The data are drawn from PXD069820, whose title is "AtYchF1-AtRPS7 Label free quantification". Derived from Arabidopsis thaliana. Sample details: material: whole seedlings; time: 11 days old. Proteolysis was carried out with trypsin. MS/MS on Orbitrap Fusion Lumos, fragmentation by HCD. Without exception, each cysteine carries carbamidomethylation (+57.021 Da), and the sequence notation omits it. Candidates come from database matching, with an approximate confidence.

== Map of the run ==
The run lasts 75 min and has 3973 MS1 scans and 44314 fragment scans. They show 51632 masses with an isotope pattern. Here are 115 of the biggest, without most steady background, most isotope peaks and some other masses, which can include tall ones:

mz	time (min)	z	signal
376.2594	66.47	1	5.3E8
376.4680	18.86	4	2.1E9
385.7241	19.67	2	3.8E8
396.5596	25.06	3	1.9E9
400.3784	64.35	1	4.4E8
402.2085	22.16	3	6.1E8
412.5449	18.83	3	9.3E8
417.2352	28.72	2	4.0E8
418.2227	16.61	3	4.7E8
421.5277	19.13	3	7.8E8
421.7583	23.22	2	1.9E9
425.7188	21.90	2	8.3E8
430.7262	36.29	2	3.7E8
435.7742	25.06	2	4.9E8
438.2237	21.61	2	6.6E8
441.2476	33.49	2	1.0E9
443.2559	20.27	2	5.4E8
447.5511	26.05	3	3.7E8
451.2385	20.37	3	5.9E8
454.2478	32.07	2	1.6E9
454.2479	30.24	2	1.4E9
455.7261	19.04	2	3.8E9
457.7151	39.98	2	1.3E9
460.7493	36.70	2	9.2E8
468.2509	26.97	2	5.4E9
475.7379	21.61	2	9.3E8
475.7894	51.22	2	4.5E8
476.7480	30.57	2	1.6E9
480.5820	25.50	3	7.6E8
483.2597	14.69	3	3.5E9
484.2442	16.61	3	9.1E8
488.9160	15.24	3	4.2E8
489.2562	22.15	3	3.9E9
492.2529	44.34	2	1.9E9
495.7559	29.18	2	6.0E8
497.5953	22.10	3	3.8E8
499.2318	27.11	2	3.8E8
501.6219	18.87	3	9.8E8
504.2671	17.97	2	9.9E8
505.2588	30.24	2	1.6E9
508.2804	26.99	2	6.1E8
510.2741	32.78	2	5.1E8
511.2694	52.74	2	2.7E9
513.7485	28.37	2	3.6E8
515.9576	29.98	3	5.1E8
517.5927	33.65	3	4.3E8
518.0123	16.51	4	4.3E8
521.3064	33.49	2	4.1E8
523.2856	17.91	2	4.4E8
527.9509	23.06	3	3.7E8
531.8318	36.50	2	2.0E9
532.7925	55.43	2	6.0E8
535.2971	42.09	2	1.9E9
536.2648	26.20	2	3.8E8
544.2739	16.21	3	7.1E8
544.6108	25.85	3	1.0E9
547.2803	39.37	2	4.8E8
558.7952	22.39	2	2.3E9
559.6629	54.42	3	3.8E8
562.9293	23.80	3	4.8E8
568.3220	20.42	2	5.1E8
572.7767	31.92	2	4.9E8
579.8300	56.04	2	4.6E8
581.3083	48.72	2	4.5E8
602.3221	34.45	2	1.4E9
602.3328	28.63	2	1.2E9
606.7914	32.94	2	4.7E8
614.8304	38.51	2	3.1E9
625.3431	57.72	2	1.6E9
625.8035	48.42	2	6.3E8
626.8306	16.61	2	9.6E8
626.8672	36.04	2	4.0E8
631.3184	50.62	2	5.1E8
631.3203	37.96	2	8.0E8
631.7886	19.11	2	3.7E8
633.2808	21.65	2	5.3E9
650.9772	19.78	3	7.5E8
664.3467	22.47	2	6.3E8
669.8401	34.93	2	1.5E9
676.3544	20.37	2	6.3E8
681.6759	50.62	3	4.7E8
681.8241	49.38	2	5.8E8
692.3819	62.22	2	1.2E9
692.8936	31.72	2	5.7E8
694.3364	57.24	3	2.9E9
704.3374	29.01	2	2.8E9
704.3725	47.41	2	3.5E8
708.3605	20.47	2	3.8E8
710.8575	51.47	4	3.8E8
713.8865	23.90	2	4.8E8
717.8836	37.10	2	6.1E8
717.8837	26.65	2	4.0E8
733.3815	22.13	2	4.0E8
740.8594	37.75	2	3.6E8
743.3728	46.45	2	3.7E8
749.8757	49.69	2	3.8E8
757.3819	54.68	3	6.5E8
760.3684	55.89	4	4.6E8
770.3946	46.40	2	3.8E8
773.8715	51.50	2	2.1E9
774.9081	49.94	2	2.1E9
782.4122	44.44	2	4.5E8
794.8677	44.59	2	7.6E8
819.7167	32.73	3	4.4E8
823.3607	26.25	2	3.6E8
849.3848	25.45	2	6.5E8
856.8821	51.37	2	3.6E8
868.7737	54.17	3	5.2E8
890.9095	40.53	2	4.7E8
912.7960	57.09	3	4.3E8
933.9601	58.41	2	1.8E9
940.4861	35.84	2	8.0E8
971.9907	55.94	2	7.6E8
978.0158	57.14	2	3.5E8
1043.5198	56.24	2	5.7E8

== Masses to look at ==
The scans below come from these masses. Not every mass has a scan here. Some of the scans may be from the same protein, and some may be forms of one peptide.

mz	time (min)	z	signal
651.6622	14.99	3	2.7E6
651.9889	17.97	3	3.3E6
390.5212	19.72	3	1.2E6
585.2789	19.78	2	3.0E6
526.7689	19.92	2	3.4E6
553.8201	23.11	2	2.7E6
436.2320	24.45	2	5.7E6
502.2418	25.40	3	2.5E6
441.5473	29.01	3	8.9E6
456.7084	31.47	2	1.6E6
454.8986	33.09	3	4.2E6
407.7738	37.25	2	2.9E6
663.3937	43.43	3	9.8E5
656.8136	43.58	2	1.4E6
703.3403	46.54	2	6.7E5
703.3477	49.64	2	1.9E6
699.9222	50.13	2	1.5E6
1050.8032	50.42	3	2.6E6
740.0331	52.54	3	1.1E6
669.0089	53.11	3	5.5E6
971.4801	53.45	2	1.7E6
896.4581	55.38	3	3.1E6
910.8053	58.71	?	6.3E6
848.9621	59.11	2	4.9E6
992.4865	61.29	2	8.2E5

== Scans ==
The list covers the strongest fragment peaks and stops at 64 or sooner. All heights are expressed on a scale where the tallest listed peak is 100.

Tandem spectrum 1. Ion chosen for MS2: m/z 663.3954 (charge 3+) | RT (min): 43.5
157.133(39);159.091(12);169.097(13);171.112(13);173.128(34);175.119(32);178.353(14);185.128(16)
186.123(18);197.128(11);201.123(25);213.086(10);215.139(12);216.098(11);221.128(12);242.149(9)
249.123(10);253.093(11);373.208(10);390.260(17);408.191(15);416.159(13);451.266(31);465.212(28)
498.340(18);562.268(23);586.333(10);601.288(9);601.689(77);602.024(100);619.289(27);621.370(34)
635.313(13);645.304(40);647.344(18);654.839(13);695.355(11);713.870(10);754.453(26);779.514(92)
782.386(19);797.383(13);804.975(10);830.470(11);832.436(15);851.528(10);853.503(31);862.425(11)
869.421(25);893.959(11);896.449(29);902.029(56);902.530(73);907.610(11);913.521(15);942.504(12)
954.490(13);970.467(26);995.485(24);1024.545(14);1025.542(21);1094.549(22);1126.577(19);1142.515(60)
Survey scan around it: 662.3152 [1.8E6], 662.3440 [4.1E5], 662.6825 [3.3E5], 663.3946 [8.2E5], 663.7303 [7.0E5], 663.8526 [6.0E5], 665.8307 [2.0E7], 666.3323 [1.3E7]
Assigned peaks: b2-NH3 (169.097); y1 (175.119); b2 (186.123); y7++ (390.260); y4 (498.340); y16+++ (601.689); y16+++ 13C (602.024); y13++ (754.453); y7 (779.514); y14++ (804.975); y15++ (853.503); y16++ (902.029); y16++ 13C (902.530); y8 (907.610)
Candidate peptides:
1. GKPPTPFEQVKPALPILR (confidence 90%)

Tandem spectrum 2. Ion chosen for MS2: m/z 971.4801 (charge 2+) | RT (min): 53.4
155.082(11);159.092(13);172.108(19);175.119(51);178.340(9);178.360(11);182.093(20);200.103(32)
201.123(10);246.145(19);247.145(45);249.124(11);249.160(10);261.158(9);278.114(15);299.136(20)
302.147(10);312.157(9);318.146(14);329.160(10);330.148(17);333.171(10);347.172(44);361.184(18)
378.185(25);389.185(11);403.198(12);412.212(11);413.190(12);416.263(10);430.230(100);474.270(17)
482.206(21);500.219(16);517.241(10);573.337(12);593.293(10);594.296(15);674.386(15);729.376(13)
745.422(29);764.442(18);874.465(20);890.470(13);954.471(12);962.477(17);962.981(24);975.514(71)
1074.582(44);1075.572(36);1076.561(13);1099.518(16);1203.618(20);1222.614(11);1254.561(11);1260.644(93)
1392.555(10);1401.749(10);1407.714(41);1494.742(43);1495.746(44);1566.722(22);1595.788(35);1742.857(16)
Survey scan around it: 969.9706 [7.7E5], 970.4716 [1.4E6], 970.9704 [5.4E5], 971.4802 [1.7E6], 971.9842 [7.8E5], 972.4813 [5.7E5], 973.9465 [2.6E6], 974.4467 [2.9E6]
Assigned peaks: a2 (172.108); y1 (175.119); b2-H2O (182.093); b2 (200.103); VT internal (201.123); FT internal (249.124); b3-H2O (329.160); b3-NH3 (330.148); b3 (347.172); y3 (361.184); y4 (474.270); b5-H2O (517.241); y5 (573.337); y6 (674.386); y7 (745.422); y8 (874.465); precursor-H2O++ (962.477); precursor-H2O++ 13C (962.981); y9 (975.514); y10 (1074.582); y11 (1203.618); y12 (1260.644); y13 (1407.714); y14 (1494.742); y14 13C (1495.746); y15 (1595.788); y16 (1742.857)
Candidate peptides:
1. QAFTSFGEVTEATVIADR (confidence 99%)

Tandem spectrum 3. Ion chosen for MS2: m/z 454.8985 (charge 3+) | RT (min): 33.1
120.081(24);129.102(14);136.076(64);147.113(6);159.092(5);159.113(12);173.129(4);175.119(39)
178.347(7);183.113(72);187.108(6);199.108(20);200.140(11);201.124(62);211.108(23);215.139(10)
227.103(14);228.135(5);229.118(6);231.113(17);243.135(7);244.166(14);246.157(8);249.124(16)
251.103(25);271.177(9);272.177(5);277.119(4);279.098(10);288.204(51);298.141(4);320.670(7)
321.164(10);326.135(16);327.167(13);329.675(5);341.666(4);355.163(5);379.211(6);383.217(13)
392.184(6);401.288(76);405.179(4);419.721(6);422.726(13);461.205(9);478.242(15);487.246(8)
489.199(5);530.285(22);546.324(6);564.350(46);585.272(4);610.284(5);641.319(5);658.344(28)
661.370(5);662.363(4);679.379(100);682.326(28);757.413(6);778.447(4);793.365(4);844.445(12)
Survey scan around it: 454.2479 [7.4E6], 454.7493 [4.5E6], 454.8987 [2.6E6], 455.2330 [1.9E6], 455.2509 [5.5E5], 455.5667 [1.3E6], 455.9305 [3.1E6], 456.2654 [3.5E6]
Assigned peaks: F immonium (120.081); y1 (175.119); y2 (246.157); a2 (249.124); b2 (277.119); y5-NH3++ (321.164); y5++ (329.675); y6++ (379.211); y3 (383.217); y7++ (422.726); y8-H2O++ (478.242); y8++ (487.246); y4 (530.285); y5-NH3 (641.319); y5 (658.344); y6 (757.413); y7 (844.445)
Candidate peptides:
1. EFLESVQFHAR (confidence 99%)
Apparently also in the isolation window: EVDYLLR [z=2] - b2 (229.118); y2 (288.204); y3 (401.288); y4 (564.350); y5 (679.379); y6 (778.447)

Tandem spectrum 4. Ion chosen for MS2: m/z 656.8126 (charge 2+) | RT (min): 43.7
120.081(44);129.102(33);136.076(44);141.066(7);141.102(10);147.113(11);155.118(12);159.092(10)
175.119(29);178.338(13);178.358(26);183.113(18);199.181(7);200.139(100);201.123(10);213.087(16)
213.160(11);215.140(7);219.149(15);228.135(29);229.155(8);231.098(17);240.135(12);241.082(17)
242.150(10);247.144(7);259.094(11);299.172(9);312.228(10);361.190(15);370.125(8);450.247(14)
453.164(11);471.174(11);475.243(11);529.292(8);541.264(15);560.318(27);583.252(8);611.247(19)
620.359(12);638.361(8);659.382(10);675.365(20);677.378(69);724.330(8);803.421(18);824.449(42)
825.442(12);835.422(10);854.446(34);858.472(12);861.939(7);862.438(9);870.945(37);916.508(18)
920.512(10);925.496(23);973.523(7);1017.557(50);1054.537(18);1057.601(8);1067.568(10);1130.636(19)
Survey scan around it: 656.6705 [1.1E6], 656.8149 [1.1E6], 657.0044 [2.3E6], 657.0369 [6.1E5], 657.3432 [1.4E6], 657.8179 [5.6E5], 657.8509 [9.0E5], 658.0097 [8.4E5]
Assigned peaks: F immonium (120.081); y1 (175.119); GGL internal (228.135); a2 (231.098); b2-H2O (241.082); LGA internal (242.150); b2 (259.094); GLGA internal (299.172); b3-H2O (370.125); y4 (450.247); b4-H2O (471.174); y6 (620.359); y7 (677.378); y8 (824.449); y9 (925.496); y10 (1054.537)
Candidate peptides:
1. EEETFGGLGAFR (confidence 99%)

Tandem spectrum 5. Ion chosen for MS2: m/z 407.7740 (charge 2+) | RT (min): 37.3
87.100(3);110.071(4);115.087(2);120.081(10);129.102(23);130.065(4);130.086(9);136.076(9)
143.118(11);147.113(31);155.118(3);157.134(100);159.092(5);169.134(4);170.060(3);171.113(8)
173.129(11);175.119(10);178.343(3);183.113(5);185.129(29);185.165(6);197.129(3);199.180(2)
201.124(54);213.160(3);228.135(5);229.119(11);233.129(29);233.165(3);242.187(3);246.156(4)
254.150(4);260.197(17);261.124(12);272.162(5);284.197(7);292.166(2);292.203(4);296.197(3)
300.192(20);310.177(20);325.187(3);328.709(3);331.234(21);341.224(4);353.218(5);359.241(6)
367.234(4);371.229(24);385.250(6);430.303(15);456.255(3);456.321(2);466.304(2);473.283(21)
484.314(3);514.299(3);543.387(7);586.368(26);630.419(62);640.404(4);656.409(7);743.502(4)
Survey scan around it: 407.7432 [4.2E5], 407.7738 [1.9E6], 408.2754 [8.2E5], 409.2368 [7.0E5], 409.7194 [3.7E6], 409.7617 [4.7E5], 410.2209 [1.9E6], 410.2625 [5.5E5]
Assigned peaks: y1-H2O (129.102); y1-NH3 (130.086); VA-CO internal (143.118); y1 (147.113); a2 (157.134); VA internal (171.113); LS-CO internal (173.129); LS-H2O internal (183.113); b2 (185.129); LV-CO internal (185.165); LS internal (201.124); LV internal (213.160); y2-H2O (242.187); b3-H2O (254.150); y2 (260.197); b3 (272.162); LVA internal (284.197); SLV internal (300.192); y3 (331.234); b4-H2O (367.234); SLVA internal (371.229); y4 (430.303); a5 (456.321); b5-H2O (466.304); b5 (484.314); y5 (543.387); y6 (630.419); y7 (743.502)
Candidate peptides:
1. ALSLVALK (confidence 99%)

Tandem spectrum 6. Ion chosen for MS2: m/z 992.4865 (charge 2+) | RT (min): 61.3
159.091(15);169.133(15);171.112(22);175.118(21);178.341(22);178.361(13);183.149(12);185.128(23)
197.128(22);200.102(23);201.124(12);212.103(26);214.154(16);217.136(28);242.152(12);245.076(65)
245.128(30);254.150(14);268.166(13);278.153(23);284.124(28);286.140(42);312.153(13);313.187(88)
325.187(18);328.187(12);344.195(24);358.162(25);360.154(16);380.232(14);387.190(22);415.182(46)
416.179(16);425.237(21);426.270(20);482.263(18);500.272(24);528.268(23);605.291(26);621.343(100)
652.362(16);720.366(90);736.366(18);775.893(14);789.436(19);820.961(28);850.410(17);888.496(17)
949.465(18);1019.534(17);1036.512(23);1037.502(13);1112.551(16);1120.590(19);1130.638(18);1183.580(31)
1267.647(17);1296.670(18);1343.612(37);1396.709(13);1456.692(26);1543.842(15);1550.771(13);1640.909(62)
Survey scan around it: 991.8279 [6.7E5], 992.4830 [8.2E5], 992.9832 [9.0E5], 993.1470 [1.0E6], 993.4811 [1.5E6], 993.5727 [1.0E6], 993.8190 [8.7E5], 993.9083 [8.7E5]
Assigned peaks: b2 (171.112); y2 (278.153); b3 (286.140); PFV internal (344.195); IDE internal (358.162); DPF internal (360.154); a4 (387.190); b4 (415.182); SVND internal (416.179); a5 (500.272); b5 (528.268); y5 (621.343); y6 (736.366); y7 (850.410); y9 (1036.512); y10 (1183.580); y11 (1343.612); y12 (1456.692)
Candidate peptides:
1. GIDEIICFSVNDPFVMK (confidence 99%)

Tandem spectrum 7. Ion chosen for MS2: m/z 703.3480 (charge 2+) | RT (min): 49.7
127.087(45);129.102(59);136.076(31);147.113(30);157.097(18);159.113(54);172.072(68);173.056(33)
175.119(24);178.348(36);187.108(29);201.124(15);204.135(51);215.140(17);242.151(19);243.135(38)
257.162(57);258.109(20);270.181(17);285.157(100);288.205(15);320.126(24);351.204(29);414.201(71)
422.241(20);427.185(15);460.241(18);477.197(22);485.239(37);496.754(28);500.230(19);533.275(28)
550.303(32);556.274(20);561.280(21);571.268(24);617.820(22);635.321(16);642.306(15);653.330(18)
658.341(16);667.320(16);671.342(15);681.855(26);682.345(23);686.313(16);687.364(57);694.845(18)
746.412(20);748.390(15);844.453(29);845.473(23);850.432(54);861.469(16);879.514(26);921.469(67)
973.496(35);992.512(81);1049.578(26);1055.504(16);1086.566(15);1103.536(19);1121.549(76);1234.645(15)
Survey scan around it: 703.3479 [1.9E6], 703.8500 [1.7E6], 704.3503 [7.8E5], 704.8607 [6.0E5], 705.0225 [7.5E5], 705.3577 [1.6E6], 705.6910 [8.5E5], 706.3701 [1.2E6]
Assigned peaks: b1 (173.056); y1 (175.119); b2 (320.126); y5 (658.341); precursor-NH3++ (694.845); y7 (844.453); y8 (973.496); y9 (1086.566)
Candidate peptides:
1. [+43.0058]-EFLESVQFHAR (confidence 30%)

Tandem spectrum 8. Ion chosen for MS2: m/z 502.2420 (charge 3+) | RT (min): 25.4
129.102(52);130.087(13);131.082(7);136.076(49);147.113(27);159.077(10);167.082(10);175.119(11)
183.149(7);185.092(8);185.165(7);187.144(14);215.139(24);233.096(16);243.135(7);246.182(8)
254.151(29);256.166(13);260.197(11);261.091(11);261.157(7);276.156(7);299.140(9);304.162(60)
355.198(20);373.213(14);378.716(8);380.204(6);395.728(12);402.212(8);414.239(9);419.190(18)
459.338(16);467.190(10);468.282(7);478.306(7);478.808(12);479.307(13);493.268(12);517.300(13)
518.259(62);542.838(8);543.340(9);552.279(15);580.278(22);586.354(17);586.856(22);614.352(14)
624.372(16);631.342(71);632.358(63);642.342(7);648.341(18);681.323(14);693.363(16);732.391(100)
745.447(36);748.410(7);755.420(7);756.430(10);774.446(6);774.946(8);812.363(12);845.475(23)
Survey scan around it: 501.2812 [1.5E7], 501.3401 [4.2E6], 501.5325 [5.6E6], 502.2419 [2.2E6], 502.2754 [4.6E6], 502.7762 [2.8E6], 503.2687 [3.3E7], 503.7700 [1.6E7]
Assigned peaks: y1-H2O (129.102); y1-NH3 (130.087); y2++ (131.082); Y immonium (136.076); y1 (147.113); y2 (261.157); b4 (467.190); y4 (552.279); b5 (580.278); y5 (681.323); b6 (693.363); y6 (812.363)
Candidate peptides:
1. EHAELLMEYQNK (confidence 98%)
Apparently also in the isolation window: KNHVYLVMGAIEK [z=3] - y2 (276.156); b3 (380.204); y5 (517.300); b5 (642.342); y6 (648.341); b6 (755.420)

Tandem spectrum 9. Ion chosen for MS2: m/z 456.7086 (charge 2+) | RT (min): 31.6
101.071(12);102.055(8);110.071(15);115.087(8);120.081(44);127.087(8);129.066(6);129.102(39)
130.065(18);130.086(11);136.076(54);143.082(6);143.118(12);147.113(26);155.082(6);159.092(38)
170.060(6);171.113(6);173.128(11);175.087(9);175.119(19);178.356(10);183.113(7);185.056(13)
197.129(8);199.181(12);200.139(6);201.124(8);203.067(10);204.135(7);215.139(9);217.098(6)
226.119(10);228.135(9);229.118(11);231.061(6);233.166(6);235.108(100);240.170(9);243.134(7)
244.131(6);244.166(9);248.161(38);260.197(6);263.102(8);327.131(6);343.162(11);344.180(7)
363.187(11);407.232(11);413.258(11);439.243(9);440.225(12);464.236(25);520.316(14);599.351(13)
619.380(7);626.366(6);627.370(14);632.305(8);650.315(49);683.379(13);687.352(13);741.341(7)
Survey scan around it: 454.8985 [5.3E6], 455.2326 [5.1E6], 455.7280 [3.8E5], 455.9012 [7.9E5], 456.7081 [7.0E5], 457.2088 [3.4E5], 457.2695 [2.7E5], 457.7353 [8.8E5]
Assigned peaks: F immonium (120.081); y1-H2O (129.102); y1-NH3 (130.086); y1 (147.113); W immonium (159.092); a2 (235.108); y2 (248.161); b2 (263.102); y3 (363.187); y4 (464.236); y5-H2O (632.305); y5 (650.315)
Candidate peptides:
1. DFWTDTK (confidence 98%)

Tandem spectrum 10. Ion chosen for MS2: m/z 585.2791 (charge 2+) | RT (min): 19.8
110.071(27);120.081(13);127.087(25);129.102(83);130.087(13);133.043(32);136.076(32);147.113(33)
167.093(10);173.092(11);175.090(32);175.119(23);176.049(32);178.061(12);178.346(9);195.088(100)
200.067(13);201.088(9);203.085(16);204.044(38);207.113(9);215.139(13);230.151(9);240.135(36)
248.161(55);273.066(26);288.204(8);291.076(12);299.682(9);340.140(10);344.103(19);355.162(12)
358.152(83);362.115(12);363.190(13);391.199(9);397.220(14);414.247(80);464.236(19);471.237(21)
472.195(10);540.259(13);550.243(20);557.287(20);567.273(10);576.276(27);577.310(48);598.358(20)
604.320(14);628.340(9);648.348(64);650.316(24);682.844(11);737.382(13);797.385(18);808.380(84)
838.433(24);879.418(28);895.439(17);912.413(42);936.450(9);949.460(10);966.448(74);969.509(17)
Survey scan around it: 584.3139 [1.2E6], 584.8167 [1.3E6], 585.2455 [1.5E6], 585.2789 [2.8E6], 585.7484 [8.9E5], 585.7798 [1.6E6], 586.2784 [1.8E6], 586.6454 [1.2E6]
Against scan 9, this peptide measures about 257.14 Da heavier. Recurring here: scan 9's y1, y2, y3, y4 and y5.
Assigned peaks: F immonium (120.081); y1-H2O (129.102); y1-NH3 (130.087); y1 (147.113); a2 (230.151); b2-H2O (240.135); y2 (248.161); b3-H2O (355.162); y3 (363.190); y4 (464.236); precursor-H2O++ (576.276); y5 (650.316); y6 (797.385); y7 (912.413)
Candidate peptides:
1. EKDFWTDTK (confidence 99%)

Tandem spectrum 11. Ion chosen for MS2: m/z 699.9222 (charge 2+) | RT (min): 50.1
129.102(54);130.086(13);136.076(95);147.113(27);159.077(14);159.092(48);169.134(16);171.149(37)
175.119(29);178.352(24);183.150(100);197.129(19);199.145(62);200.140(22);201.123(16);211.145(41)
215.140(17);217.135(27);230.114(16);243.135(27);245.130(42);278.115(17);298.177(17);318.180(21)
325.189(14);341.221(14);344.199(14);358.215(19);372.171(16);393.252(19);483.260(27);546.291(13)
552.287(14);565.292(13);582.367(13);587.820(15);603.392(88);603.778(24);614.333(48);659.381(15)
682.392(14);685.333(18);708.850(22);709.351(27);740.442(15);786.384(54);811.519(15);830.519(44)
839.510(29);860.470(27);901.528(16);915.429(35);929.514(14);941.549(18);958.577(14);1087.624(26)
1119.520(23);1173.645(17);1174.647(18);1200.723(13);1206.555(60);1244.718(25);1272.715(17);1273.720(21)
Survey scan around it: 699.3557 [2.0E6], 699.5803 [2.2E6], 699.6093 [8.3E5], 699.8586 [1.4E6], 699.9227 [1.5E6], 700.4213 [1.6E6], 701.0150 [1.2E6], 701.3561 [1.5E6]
Assigned peaks: y1-H2O (129.102); y1-NH3 (130.086); y1 (147.113); a2 (171.149); b2 (199.145); y3 (393.252); y5 (603.392); y8 (830.519); y9-NH3 (941.549); y9 (958.577); y10 (1087.624)
Candidate peptides:
1. VVIEQGAVPIFVK (confidence 99%)

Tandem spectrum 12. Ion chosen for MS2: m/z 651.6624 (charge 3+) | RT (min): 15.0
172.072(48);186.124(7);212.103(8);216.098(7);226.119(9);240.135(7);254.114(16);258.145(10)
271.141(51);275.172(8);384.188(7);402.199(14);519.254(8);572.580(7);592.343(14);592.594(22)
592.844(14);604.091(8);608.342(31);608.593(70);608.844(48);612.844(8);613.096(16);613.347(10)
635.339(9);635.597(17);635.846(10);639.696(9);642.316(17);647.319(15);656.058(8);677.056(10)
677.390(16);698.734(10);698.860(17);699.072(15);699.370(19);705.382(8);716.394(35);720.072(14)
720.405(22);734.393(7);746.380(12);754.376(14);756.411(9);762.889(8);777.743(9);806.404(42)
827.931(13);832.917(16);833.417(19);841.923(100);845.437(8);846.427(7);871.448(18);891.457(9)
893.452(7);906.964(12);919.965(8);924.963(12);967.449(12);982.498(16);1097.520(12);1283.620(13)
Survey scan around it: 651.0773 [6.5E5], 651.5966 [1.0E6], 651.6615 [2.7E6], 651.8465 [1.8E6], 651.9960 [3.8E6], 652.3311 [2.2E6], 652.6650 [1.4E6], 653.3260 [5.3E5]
Assigned peaks: b2 (172.072); SQ internal (216.098); b3-NH3 (254.114); y2-NH3 (258.145); b3 (271.141); y2 (275.172); y11++ (642.316); y12++ (698.860); y6-NH3 (699.370); y6 (716.394); y13-NH3++ (754.376); y13++ (762.889); y14++ (806.404); y15-H2O++ (832.917); y15-NH3++ (833.417); y15++ (841.923); y7 (845.437); y16++ (891.457); y17++ (919.965); y8 (982.498); y9 (1097.520); y11 (1283.620)
Candidate peptides:
1. NGVASQLSVDHEPSKEQK (confidence 99%)

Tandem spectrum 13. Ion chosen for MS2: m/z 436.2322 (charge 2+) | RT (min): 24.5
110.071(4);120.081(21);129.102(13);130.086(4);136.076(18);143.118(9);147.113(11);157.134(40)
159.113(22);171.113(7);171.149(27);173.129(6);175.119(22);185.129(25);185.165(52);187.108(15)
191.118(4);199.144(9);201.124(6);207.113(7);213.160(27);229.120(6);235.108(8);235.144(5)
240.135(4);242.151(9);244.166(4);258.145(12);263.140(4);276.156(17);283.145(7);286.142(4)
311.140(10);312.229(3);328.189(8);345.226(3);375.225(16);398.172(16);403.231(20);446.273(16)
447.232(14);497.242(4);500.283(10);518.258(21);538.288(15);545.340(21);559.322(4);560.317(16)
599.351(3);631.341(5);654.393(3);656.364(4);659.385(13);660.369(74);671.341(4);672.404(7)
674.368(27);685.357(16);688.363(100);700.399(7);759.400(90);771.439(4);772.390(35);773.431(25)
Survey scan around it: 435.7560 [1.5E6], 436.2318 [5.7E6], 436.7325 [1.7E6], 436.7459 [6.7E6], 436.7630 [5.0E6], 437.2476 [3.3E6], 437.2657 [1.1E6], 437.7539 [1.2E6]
Assigned peaks: F immonium (120.081); y1-H2O (129.102); y1-NH3 (130.086); Y immonium (136.076); y1 (147.113); a2 (159.113); b2 (187.108); y2-H2O (258.145); y2 (276.156); y3 (375.225); b4 (497.242); y4 (538.288); y5 (685.357); y6 (772.390)
Candidate peptides:
1. VSFYVEK (confidence 99%)

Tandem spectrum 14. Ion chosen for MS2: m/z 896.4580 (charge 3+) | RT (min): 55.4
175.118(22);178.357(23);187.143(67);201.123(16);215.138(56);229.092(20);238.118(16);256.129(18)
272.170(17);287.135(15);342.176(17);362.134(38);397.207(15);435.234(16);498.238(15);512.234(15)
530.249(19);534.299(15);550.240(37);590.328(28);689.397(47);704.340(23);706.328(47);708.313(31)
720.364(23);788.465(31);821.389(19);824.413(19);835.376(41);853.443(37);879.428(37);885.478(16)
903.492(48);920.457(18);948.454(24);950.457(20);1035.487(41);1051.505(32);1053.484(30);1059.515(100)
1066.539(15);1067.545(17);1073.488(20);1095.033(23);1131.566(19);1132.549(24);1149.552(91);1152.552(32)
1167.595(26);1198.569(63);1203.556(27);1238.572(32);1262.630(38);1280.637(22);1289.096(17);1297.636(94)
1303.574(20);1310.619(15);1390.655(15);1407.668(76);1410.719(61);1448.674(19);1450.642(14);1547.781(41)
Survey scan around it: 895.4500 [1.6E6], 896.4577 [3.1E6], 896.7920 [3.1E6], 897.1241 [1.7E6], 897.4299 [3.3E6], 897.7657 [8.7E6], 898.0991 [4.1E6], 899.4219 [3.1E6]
Assigned peaks: PSA-H2O internal (238.118); PSA internal (256.129); y3 (397.207); b5 (590.328); b6 (689.397); y13++ (704.340); b7 (788.465); y7 (824.413); b8-H2O (885.478); b8 (903.492); y17++ (950.457); y9 (1053.484); y10 (1152.552); b10 (1167.595); y12 (1310.619); y13-NH3 (1390.655); y13 (1407.668)
Candidate peptides:
1. HPELIVVDYTIPSAVNDNAELYSK (confidence 99%)
Apparently also in the isolation window: ITGDDAPGETWHIVFTTEGEVPYR [z=3] - y1 (175.118); b2 (215.138); y3 (435.234); y4 (534.299); y6 (720.364); y9 (1051.505); y10 (1198.569); y11 (1297.636); y12 (1410.719); y13 (1547.781)

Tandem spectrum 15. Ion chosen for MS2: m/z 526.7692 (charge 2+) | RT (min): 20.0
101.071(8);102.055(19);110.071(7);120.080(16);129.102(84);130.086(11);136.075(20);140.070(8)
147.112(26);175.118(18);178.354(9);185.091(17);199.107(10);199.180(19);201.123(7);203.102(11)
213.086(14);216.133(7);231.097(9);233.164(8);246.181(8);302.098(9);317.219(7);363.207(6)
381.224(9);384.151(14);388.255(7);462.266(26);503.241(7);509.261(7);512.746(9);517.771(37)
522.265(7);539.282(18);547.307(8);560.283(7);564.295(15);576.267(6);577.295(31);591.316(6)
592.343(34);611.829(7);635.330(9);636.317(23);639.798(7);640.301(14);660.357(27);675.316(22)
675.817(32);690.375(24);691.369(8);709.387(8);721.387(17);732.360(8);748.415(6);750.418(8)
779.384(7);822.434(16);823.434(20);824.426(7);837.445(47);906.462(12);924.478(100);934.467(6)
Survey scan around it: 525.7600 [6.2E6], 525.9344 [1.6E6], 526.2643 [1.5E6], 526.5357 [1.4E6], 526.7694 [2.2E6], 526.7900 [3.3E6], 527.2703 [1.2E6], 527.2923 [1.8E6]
Assigned peaks: a1 (102.055); F immonium (120.080); y1-H2O (129.102); y1-NH3 (130.086); y1 (147.112); a2 (203.102); b2-H2O (213.086); b2 (231.097); y2 (246.181); y3 (317.219); y4 (388.255); y6 (592.343); y7 (721.387); y8 (822.434); y9-NH3 (906.462)
Candidate peptides:
1. ETTEGFAAVK (confidence 99%)

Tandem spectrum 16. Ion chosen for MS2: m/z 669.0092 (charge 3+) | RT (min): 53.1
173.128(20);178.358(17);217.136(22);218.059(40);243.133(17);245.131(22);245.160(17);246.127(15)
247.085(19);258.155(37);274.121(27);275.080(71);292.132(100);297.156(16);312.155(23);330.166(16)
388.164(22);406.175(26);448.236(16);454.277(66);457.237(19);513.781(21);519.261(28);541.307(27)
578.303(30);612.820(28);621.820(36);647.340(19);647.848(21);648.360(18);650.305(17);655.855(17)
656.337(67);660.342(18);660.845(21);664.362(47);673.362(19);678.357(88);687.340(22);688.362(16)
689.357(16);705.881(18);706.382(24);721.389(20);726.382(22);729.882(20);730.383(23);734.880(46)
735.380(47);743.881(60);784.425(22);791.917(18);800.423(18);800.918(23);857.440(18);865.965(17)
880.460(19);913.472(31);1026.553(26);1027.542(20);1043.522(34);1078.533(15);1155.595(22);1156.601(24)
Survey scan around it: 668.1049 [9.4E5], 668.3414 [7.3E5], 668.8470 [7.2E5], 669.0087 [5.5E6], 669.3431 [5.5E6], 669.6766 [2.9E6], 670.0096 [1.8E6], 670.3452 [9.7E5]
Assigned peaks: IM-CO internal (217.136); GC internal (218.059); EI internal (243.133); IM internal (245.131); b2 (258.155); y2-H2O (274.121); GGC internal (275.080); y2 (292.132); IES-H2O internal (312.155); IES internal (330.166); y4-H2O (388.164); y4 (406.175); b8-H2O++ (448.236); b4 (454.277); b8++ (457.237); b9++ (513.781); y5 (519.261); b5 (541.307); b10++ (578.303); b11-H2O++ (612.820); b11++ (621.820); y6 (650.305); b6 (656.337); b12++ (678.357); b13-H2O++ (734.880); b13-H2O++ 13C (735.380); b13++ (743.881); b7 (784.425); b14-NH3++ (791.917); b14++ (800.423); b14++ 13C (800.918); b16++ (857.440); b8 (913.472); b9 (1026.553); b10 (1155.595); b10 13C (1156.601)
Candidate peptides:
1. RTPVSDKEIESIMLGGCI (confidence 99%)

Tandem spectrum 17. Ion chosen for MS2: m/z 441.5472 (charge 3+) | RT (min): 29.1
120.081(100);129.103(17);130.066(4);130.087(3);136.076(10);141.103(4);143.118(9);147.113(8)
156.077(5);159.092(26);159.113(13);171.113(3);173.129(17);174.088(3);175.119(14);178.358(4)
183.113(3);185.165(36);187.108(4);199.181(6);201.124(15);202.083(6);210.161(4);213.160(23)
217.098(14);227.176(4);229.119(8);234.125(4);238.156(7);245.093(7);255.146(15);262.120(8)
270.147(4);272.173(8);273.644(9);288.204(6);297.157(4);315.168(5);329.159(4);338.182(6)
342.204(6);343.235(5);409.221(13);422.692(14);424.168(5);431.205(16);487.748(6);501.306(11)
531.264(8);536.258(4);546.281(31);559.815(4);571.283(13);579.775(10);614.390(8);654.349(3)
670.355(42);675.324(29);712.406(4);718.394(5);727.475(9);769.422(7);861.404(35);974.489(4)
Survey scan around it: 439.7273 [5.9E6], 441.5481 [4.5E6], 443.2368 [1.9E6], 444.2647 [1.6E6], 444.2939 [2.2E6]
Assigned peaks: F immonium (120.081); Y immonium (136.076); W immonium (159.092); SL-CO internal (173.129); NS-CO internal (174.088); y1 (175.119); SL-H2O internal (183.113); SL internal (201.124); NS internal (202.083); a2 (234.125); b2-NH3 (245.093); b2 (262.120); y4++ (273.644); NSL-H2O internal (297.157); NSL internal (315.168); y5-H2O++ (329.159); y2 (338.182); y3 (409.221); y6-NH3++ (422.692); y6++ (431.205); y7++ (487.748); y8++ (531.264); y4 (546.281); y9-NH3++ (579.775); y5 (675.324); y6 (861.404); y7 (974.489)
Candidate peptides:
1. FNSLWEHAYR (confidence 99%)

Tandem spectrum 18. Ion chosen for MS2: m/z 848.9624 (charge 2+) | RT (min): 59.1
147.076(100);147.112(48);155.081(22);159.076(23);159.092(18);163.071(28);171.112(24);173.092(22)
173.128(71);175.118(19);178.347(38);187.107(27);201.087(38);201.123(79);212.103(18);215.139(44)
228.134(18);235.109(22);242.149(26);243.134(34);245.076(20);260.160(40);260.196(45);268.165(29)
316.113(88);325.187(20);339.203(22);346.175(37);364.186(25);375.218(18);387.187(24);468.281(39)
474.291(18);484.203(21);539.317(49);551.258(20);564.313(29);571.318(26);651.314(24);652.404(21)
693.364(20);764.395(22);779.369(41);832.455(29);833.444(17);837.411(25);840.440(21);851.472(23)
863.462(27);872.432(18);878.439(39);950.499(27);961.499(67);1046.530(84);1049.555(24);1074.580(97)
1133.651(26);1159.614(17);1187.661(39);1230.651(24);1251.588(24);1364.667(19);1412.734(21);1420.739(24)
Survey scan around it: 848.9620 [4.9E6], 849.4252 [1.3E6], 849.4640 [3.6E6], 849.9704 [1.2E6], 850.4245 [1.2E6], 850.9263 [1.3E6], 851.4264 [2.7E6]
Assigned peaks: y1 (147.112); a2 (173.128); b2 (201.123); b3-H2O (346.175); b3 (364.186); precursor-NH3++ (840.440); y11 (1133.651)
Candidate peptides:
1. SIYAEGTVDAVLFLAK (confidence 90%)

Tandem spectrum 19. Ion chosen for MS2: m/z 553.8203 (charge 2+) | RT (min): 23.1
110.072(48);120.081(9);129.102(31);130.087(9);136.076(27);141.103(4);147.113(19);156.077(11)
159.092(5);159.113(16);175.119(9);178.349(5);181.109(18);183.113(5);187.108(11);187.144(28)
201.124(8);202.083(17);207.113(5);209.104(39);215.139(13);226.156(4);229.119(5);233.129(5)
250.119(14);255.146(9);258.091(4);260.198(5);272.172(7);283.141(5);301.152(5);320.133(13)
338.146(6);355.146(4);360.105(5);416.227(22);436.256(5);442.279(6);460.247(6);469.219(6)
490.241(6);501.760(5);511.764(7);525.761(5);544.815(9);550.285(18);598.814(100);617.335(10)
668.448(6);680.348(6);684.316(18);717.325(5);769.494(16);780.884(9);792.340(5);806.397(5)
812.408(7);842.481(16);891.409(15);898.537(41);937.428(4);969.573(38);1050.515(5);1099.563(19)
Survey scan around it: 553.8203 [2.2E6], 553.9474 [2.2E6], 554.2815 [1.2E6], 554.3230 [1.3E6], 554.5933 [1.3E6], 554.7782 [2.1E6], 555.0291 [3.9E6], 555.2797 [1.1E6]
Assigned peaks: H immonium (110.072); y1 (175.119); a2 (181.109); b2 (209.104); y2-NH3 (255.146); y2 (272.172); b3-H2O (320.133); b3 (338.146); y4 (442.279); precursor-H2O++ (544.815); y6 (668.448); y7 (769.494); y8 (898.537); y9 (969.573)
Candidate peptides:
1. HAETILAVPR (confidence 99%)
Apparently also in the isolation window: VSNYPPCPKPEMIK [z=3] - y1 (147.113); b2 (187.108); y2 (260.198); b3 (301.152); y5 (617.335); y7 (842.481); y9 (1099.563)

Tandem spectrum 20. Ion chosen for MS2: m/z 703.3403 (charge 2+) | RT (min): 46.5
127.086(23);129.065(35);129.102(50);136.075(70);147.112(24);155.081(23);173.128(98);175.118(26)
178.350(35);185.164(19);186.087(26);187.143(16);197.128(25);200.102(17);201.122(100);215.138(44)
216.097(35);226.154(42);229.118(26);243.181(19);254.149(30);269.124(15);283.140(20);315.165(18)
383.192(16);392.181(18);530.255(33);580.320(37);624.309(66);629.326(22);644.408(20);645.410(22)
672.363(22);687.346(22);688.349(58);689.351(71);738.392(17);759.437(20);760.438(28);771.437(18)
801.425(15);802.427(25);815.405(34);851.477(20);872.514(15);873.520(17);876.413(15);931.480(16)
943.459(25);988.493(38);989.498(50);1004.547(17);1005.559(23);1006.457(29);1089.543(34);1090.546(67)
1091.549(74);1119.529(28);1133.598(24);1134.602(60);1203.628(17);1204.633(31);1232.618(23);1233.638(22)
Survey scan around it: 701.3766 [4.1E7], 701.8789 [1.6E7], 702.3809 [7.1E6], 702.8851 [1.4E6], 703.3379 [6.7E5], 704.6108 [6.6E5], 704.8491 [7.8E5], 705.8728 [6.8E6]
Assigned peaks: Y immonium (136.075); y1 (175.118); a2 (201.122); b2 (229.118); y5++ (315.165); b3 (392.181); y4 (530.255); y5 (629.326); y6 (815.405); b7 (876.413); y7 (943.459)
Candidate peptides:
1. DIYAQWVPEER (confidence 99%)

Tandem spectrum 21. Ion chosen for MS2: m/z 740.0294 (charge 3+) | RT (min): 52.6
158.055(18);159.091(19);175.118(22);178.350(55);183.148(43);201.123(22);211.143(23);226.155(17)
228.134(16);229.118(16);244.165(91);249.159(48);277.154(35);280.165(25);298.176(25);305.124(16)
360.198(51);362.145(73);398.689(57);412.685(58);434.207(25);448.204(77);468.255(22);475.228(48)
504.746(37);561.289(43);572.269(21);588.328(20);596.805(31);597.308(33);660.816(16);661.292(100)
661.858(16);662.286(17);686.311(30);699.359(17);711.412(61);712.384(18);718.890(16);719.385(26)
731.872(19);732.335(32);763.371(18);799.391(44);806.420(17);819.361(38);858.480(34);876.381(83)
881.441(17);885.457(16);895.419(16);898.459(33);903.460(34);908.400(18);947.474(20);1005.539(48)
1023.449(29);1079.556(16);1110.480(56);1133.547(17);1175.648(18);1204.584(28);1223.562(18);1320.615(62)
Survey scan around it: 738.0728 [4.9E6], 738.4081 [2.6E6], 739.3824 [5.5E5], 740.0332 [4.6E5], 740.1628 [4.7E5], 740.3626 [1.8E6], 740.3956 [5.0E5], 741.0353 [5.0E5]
Assigned peaks: y1 (175.118); AGV internal (228.134); PIS-H2O internal (280.165); PIS internal (298.176); y3 (360.198); y4 (475.228); b7 (572.269); y13++ (660.816); y6 (661.292); b8 (686.311); y7 (732.335); b9 (799.391); y8 (819.361); y9 (876.381); b10-NH3 (881.441); b10 (898.459); y10 (1023.449); y11 (1110.480); y12 (1223.562); y13 (1320.615)
Candidate peptides:
1. AADSAGVNIVPISFGSAGEDGQR (confidence 99%)

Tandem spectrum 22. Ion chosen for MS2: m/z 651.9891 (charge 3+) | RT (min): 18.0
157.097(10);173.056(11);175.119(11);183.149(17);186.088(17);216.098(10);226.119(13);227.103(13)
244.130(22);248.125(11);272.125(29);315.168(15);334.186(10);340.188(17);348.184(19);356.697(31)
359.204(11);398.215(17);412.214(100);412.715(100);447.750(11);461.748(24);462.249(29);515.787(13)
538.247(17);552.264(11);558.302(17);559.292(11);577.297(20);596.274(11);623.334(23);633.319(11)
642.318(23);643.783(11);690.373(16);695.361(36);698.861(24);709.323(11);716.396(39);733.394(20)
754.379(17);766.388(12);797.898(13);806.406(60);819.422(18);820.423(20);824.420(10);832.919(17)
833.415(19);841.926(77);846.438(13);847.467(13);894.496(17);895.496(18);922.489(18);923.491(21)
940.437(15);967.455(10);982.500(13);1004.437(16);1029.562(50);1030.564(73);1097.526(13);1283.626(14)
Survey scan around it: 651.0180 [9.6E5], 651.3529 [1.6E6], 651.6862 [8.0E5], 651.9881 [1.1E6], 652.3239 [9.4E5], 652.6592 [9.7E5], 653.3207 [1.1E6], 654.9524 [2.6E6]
Compared with scan 12, this peptide measures about 0.98 Da heavier. Recurring here: that scan's y6, y8, y9, y11, y11++, y12++, y14++ and y15++. Shifted by that mass: that scan's b2 to 173.056, b3 to 272.125.
Assigned peaks: b2 (173.056); a3 (244.130); b3 (272.125); GVAS internal (315.168); y11++ (642.318); y12++ (698.861); y6 (716.396); y13-NH3++ (754.379); y14-NH3++ (797.898); y14++ (806.406); y15-H2O++ (832.919); y15-NH3++ (833.415); y15++ (841.926); y8 (982.500); y9 (1097.526); y11 (1283.626)
Candidate peptides:
1. N[+0.9840]GVASQLSVDHEPSKEQK (confidence 85%)

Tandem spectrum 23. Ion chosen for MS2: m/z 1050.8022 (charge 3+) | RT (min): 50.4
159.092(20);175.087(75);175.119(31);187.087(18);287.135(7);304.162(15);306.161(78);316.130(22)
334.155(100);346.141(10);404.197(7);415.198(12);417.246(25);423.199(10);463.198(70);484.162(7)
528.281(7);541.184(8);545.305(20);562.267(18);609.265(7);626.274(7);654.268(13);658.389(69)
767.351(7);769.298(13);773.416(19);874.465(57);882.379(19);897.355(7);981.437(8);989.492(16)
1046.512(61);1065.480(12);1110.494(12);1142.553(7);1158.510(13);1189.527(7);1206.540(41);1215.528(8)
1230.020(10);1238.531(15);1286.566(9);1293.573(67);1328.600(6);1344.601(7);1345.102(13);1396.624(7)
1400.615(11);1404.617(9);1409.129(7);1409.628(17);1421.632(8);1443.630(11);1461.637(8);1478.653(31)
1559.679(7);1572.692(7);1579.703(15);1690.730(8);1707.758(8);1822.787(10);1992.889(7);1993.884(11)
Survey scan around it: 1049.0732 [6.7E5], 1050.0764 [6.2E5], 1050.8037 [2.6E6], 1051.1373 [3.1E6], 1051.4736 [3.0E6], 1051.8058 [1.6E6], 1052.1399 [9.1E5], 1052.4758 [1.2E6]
Assigned peaks: W immonium (159.092); y1 (175.119); y2-NH3 (287.135); y2 (304.162); a2 (306.161); WE internal (316.130); b2 (334.155); WEV internal (415.198); y3 (417.246); HGID internal (423.199); b3 (463.198); CGEH internal (484.162); y4-NH3 (528.281); y4 (545.305); b4 (562.267); y5 (658.389); y6 (773.416); y7 (874.465); y8 (989.492); y9 (1046.512); y19++ (1065.480); b9 (1158.510); y10-NH3 (1189.527); y10 (1206.540); b10 (1215.528); y22-NH3++ (1230.020); y22++ (1238.531); y23-NH3++ (1286.566); y11 (1293.573); b11 (1328.600); y24++ (1344.601); y24++ 13C (1345.102); y25-NH3++ (1400.615); y12-NH3 (1404.617); y25++ (1409.129); y25++ 13C (1409.628); y12 (1421.632); b12 (1443.630); y13-NH3 (1461.637); y13 (1478.653); y14 (1579.703); y15-NH3 (1690.730); y15 (1707.758); y16 (1822.787); y18 (1992.889); y18 13C (1993.884)
Candidate peptides:
1. FWEVICGEHGIDQTGQSCGDTDLQLER (confidence 99%)

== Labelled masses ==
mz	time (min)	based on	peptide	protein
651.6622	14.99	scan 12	NGVASQLSVDHEPSKEQK	PPC3-1.2
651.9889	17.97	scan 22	N[+0.9840]GVASQLSVDHEPSKEQK	PPC3-1.2
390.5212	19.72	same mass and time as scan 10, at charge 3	EKDFWTDTK	PPC3-1.2
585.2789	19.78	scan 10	EKDFWTDTK	PPC3-1.2
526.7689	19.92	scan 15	ETTEGFAAVK	UGD3
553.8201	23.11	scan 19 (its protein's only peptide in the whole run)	HAETILAVPR	hypothetical protein (A0A7G2F0D8) (rests on one peptide)
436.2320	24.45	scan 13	VSFYVEK	SPP2
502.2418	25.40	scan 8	EHAELLMEYQNK	FER3
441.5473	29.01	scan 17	FNSLWEHAYR	SPP2
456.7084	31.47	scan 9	DFWTDTK	PPC3-1.2
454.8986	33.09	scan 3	EFLESVQFHAR	MJC20.7
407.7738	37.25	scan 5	ALSLVALK	UGT72B1
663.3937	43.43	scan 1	GKPPTPFEQVKPALPILR	IMPA4
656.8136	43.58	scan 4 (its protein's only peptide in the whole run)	EEETFGGLGAFR	FTSH4 (rests on one peptide)
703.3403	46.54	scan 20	DIYAQWVPEER	UGD3
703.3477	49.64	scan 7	[+43.0058]-EFLESVQFHAR (only a guess)	MJC20.7, if the peptide is right
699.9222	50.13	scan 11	VVIEQGAVPIFVK	IMPA4
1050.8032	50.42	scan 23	FWEVICGEHGIDQTGQSCGDTDLQLER	TUBB9
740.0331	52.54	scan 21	AADSAGVNIVPISFGSAGEDGQR	DAPB1
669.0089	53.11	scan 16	RTPVSDKEIESIMLGGCI	Uncharacterized protein (A0A178UDV0)
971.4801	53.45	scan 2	QAFTSFGEVTEATVIADR	RBG4
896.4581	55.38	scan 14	HPELIVVDYTIPSAVNDNAELYSK	DAPB1
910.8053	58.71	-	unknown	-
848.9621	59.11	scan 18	SIYAEGTVDAVLFLAK	DAPB1 (or a close relative)
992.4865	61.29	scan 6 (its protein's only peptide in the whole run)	GIDEIICFSVNDPFVMK	PRXIIC (or a close relative) (rests on one peptide)

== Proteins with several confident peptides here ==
- Scans 1 and 11: 2 peptides of Importin subunit alpha-4 (IMPA4, O80480). These scans cover residues 160-172 and 238-255 of its 538 residues.
- Scans 9, 10, 12 and 22: 3 peptides of Probable protein phosphatase 2C 20 (PPC3-1.2, Q9SIU8). These scans cover residues 90-98 and 152-169 of its 290 residues.
- Scans 13 and 17: 2 peptides of Probable sucrose-phosphatase 2 (SPP2, Q9SJ66). These scans cover residues 34-43 and 130-136 of its 422 residues.
- Scans 14, 18 and 21: 3 peptides of 4-hydroxy-tetrahydrodipicolinate reductase 1, chloroplastic (DAPB1, O80574). These scans cover residues 91-113, 140-163 and 309-324 of its 347 residues. 1 of the peptides could also come from a close relative.
- Scans 15 and 20: 2 peptides of UDP-glucose 6-dehydrogenase 3 (UGD3, Q9LF33). These scans cover residues 180-189 and 193-203 of its 480 residues.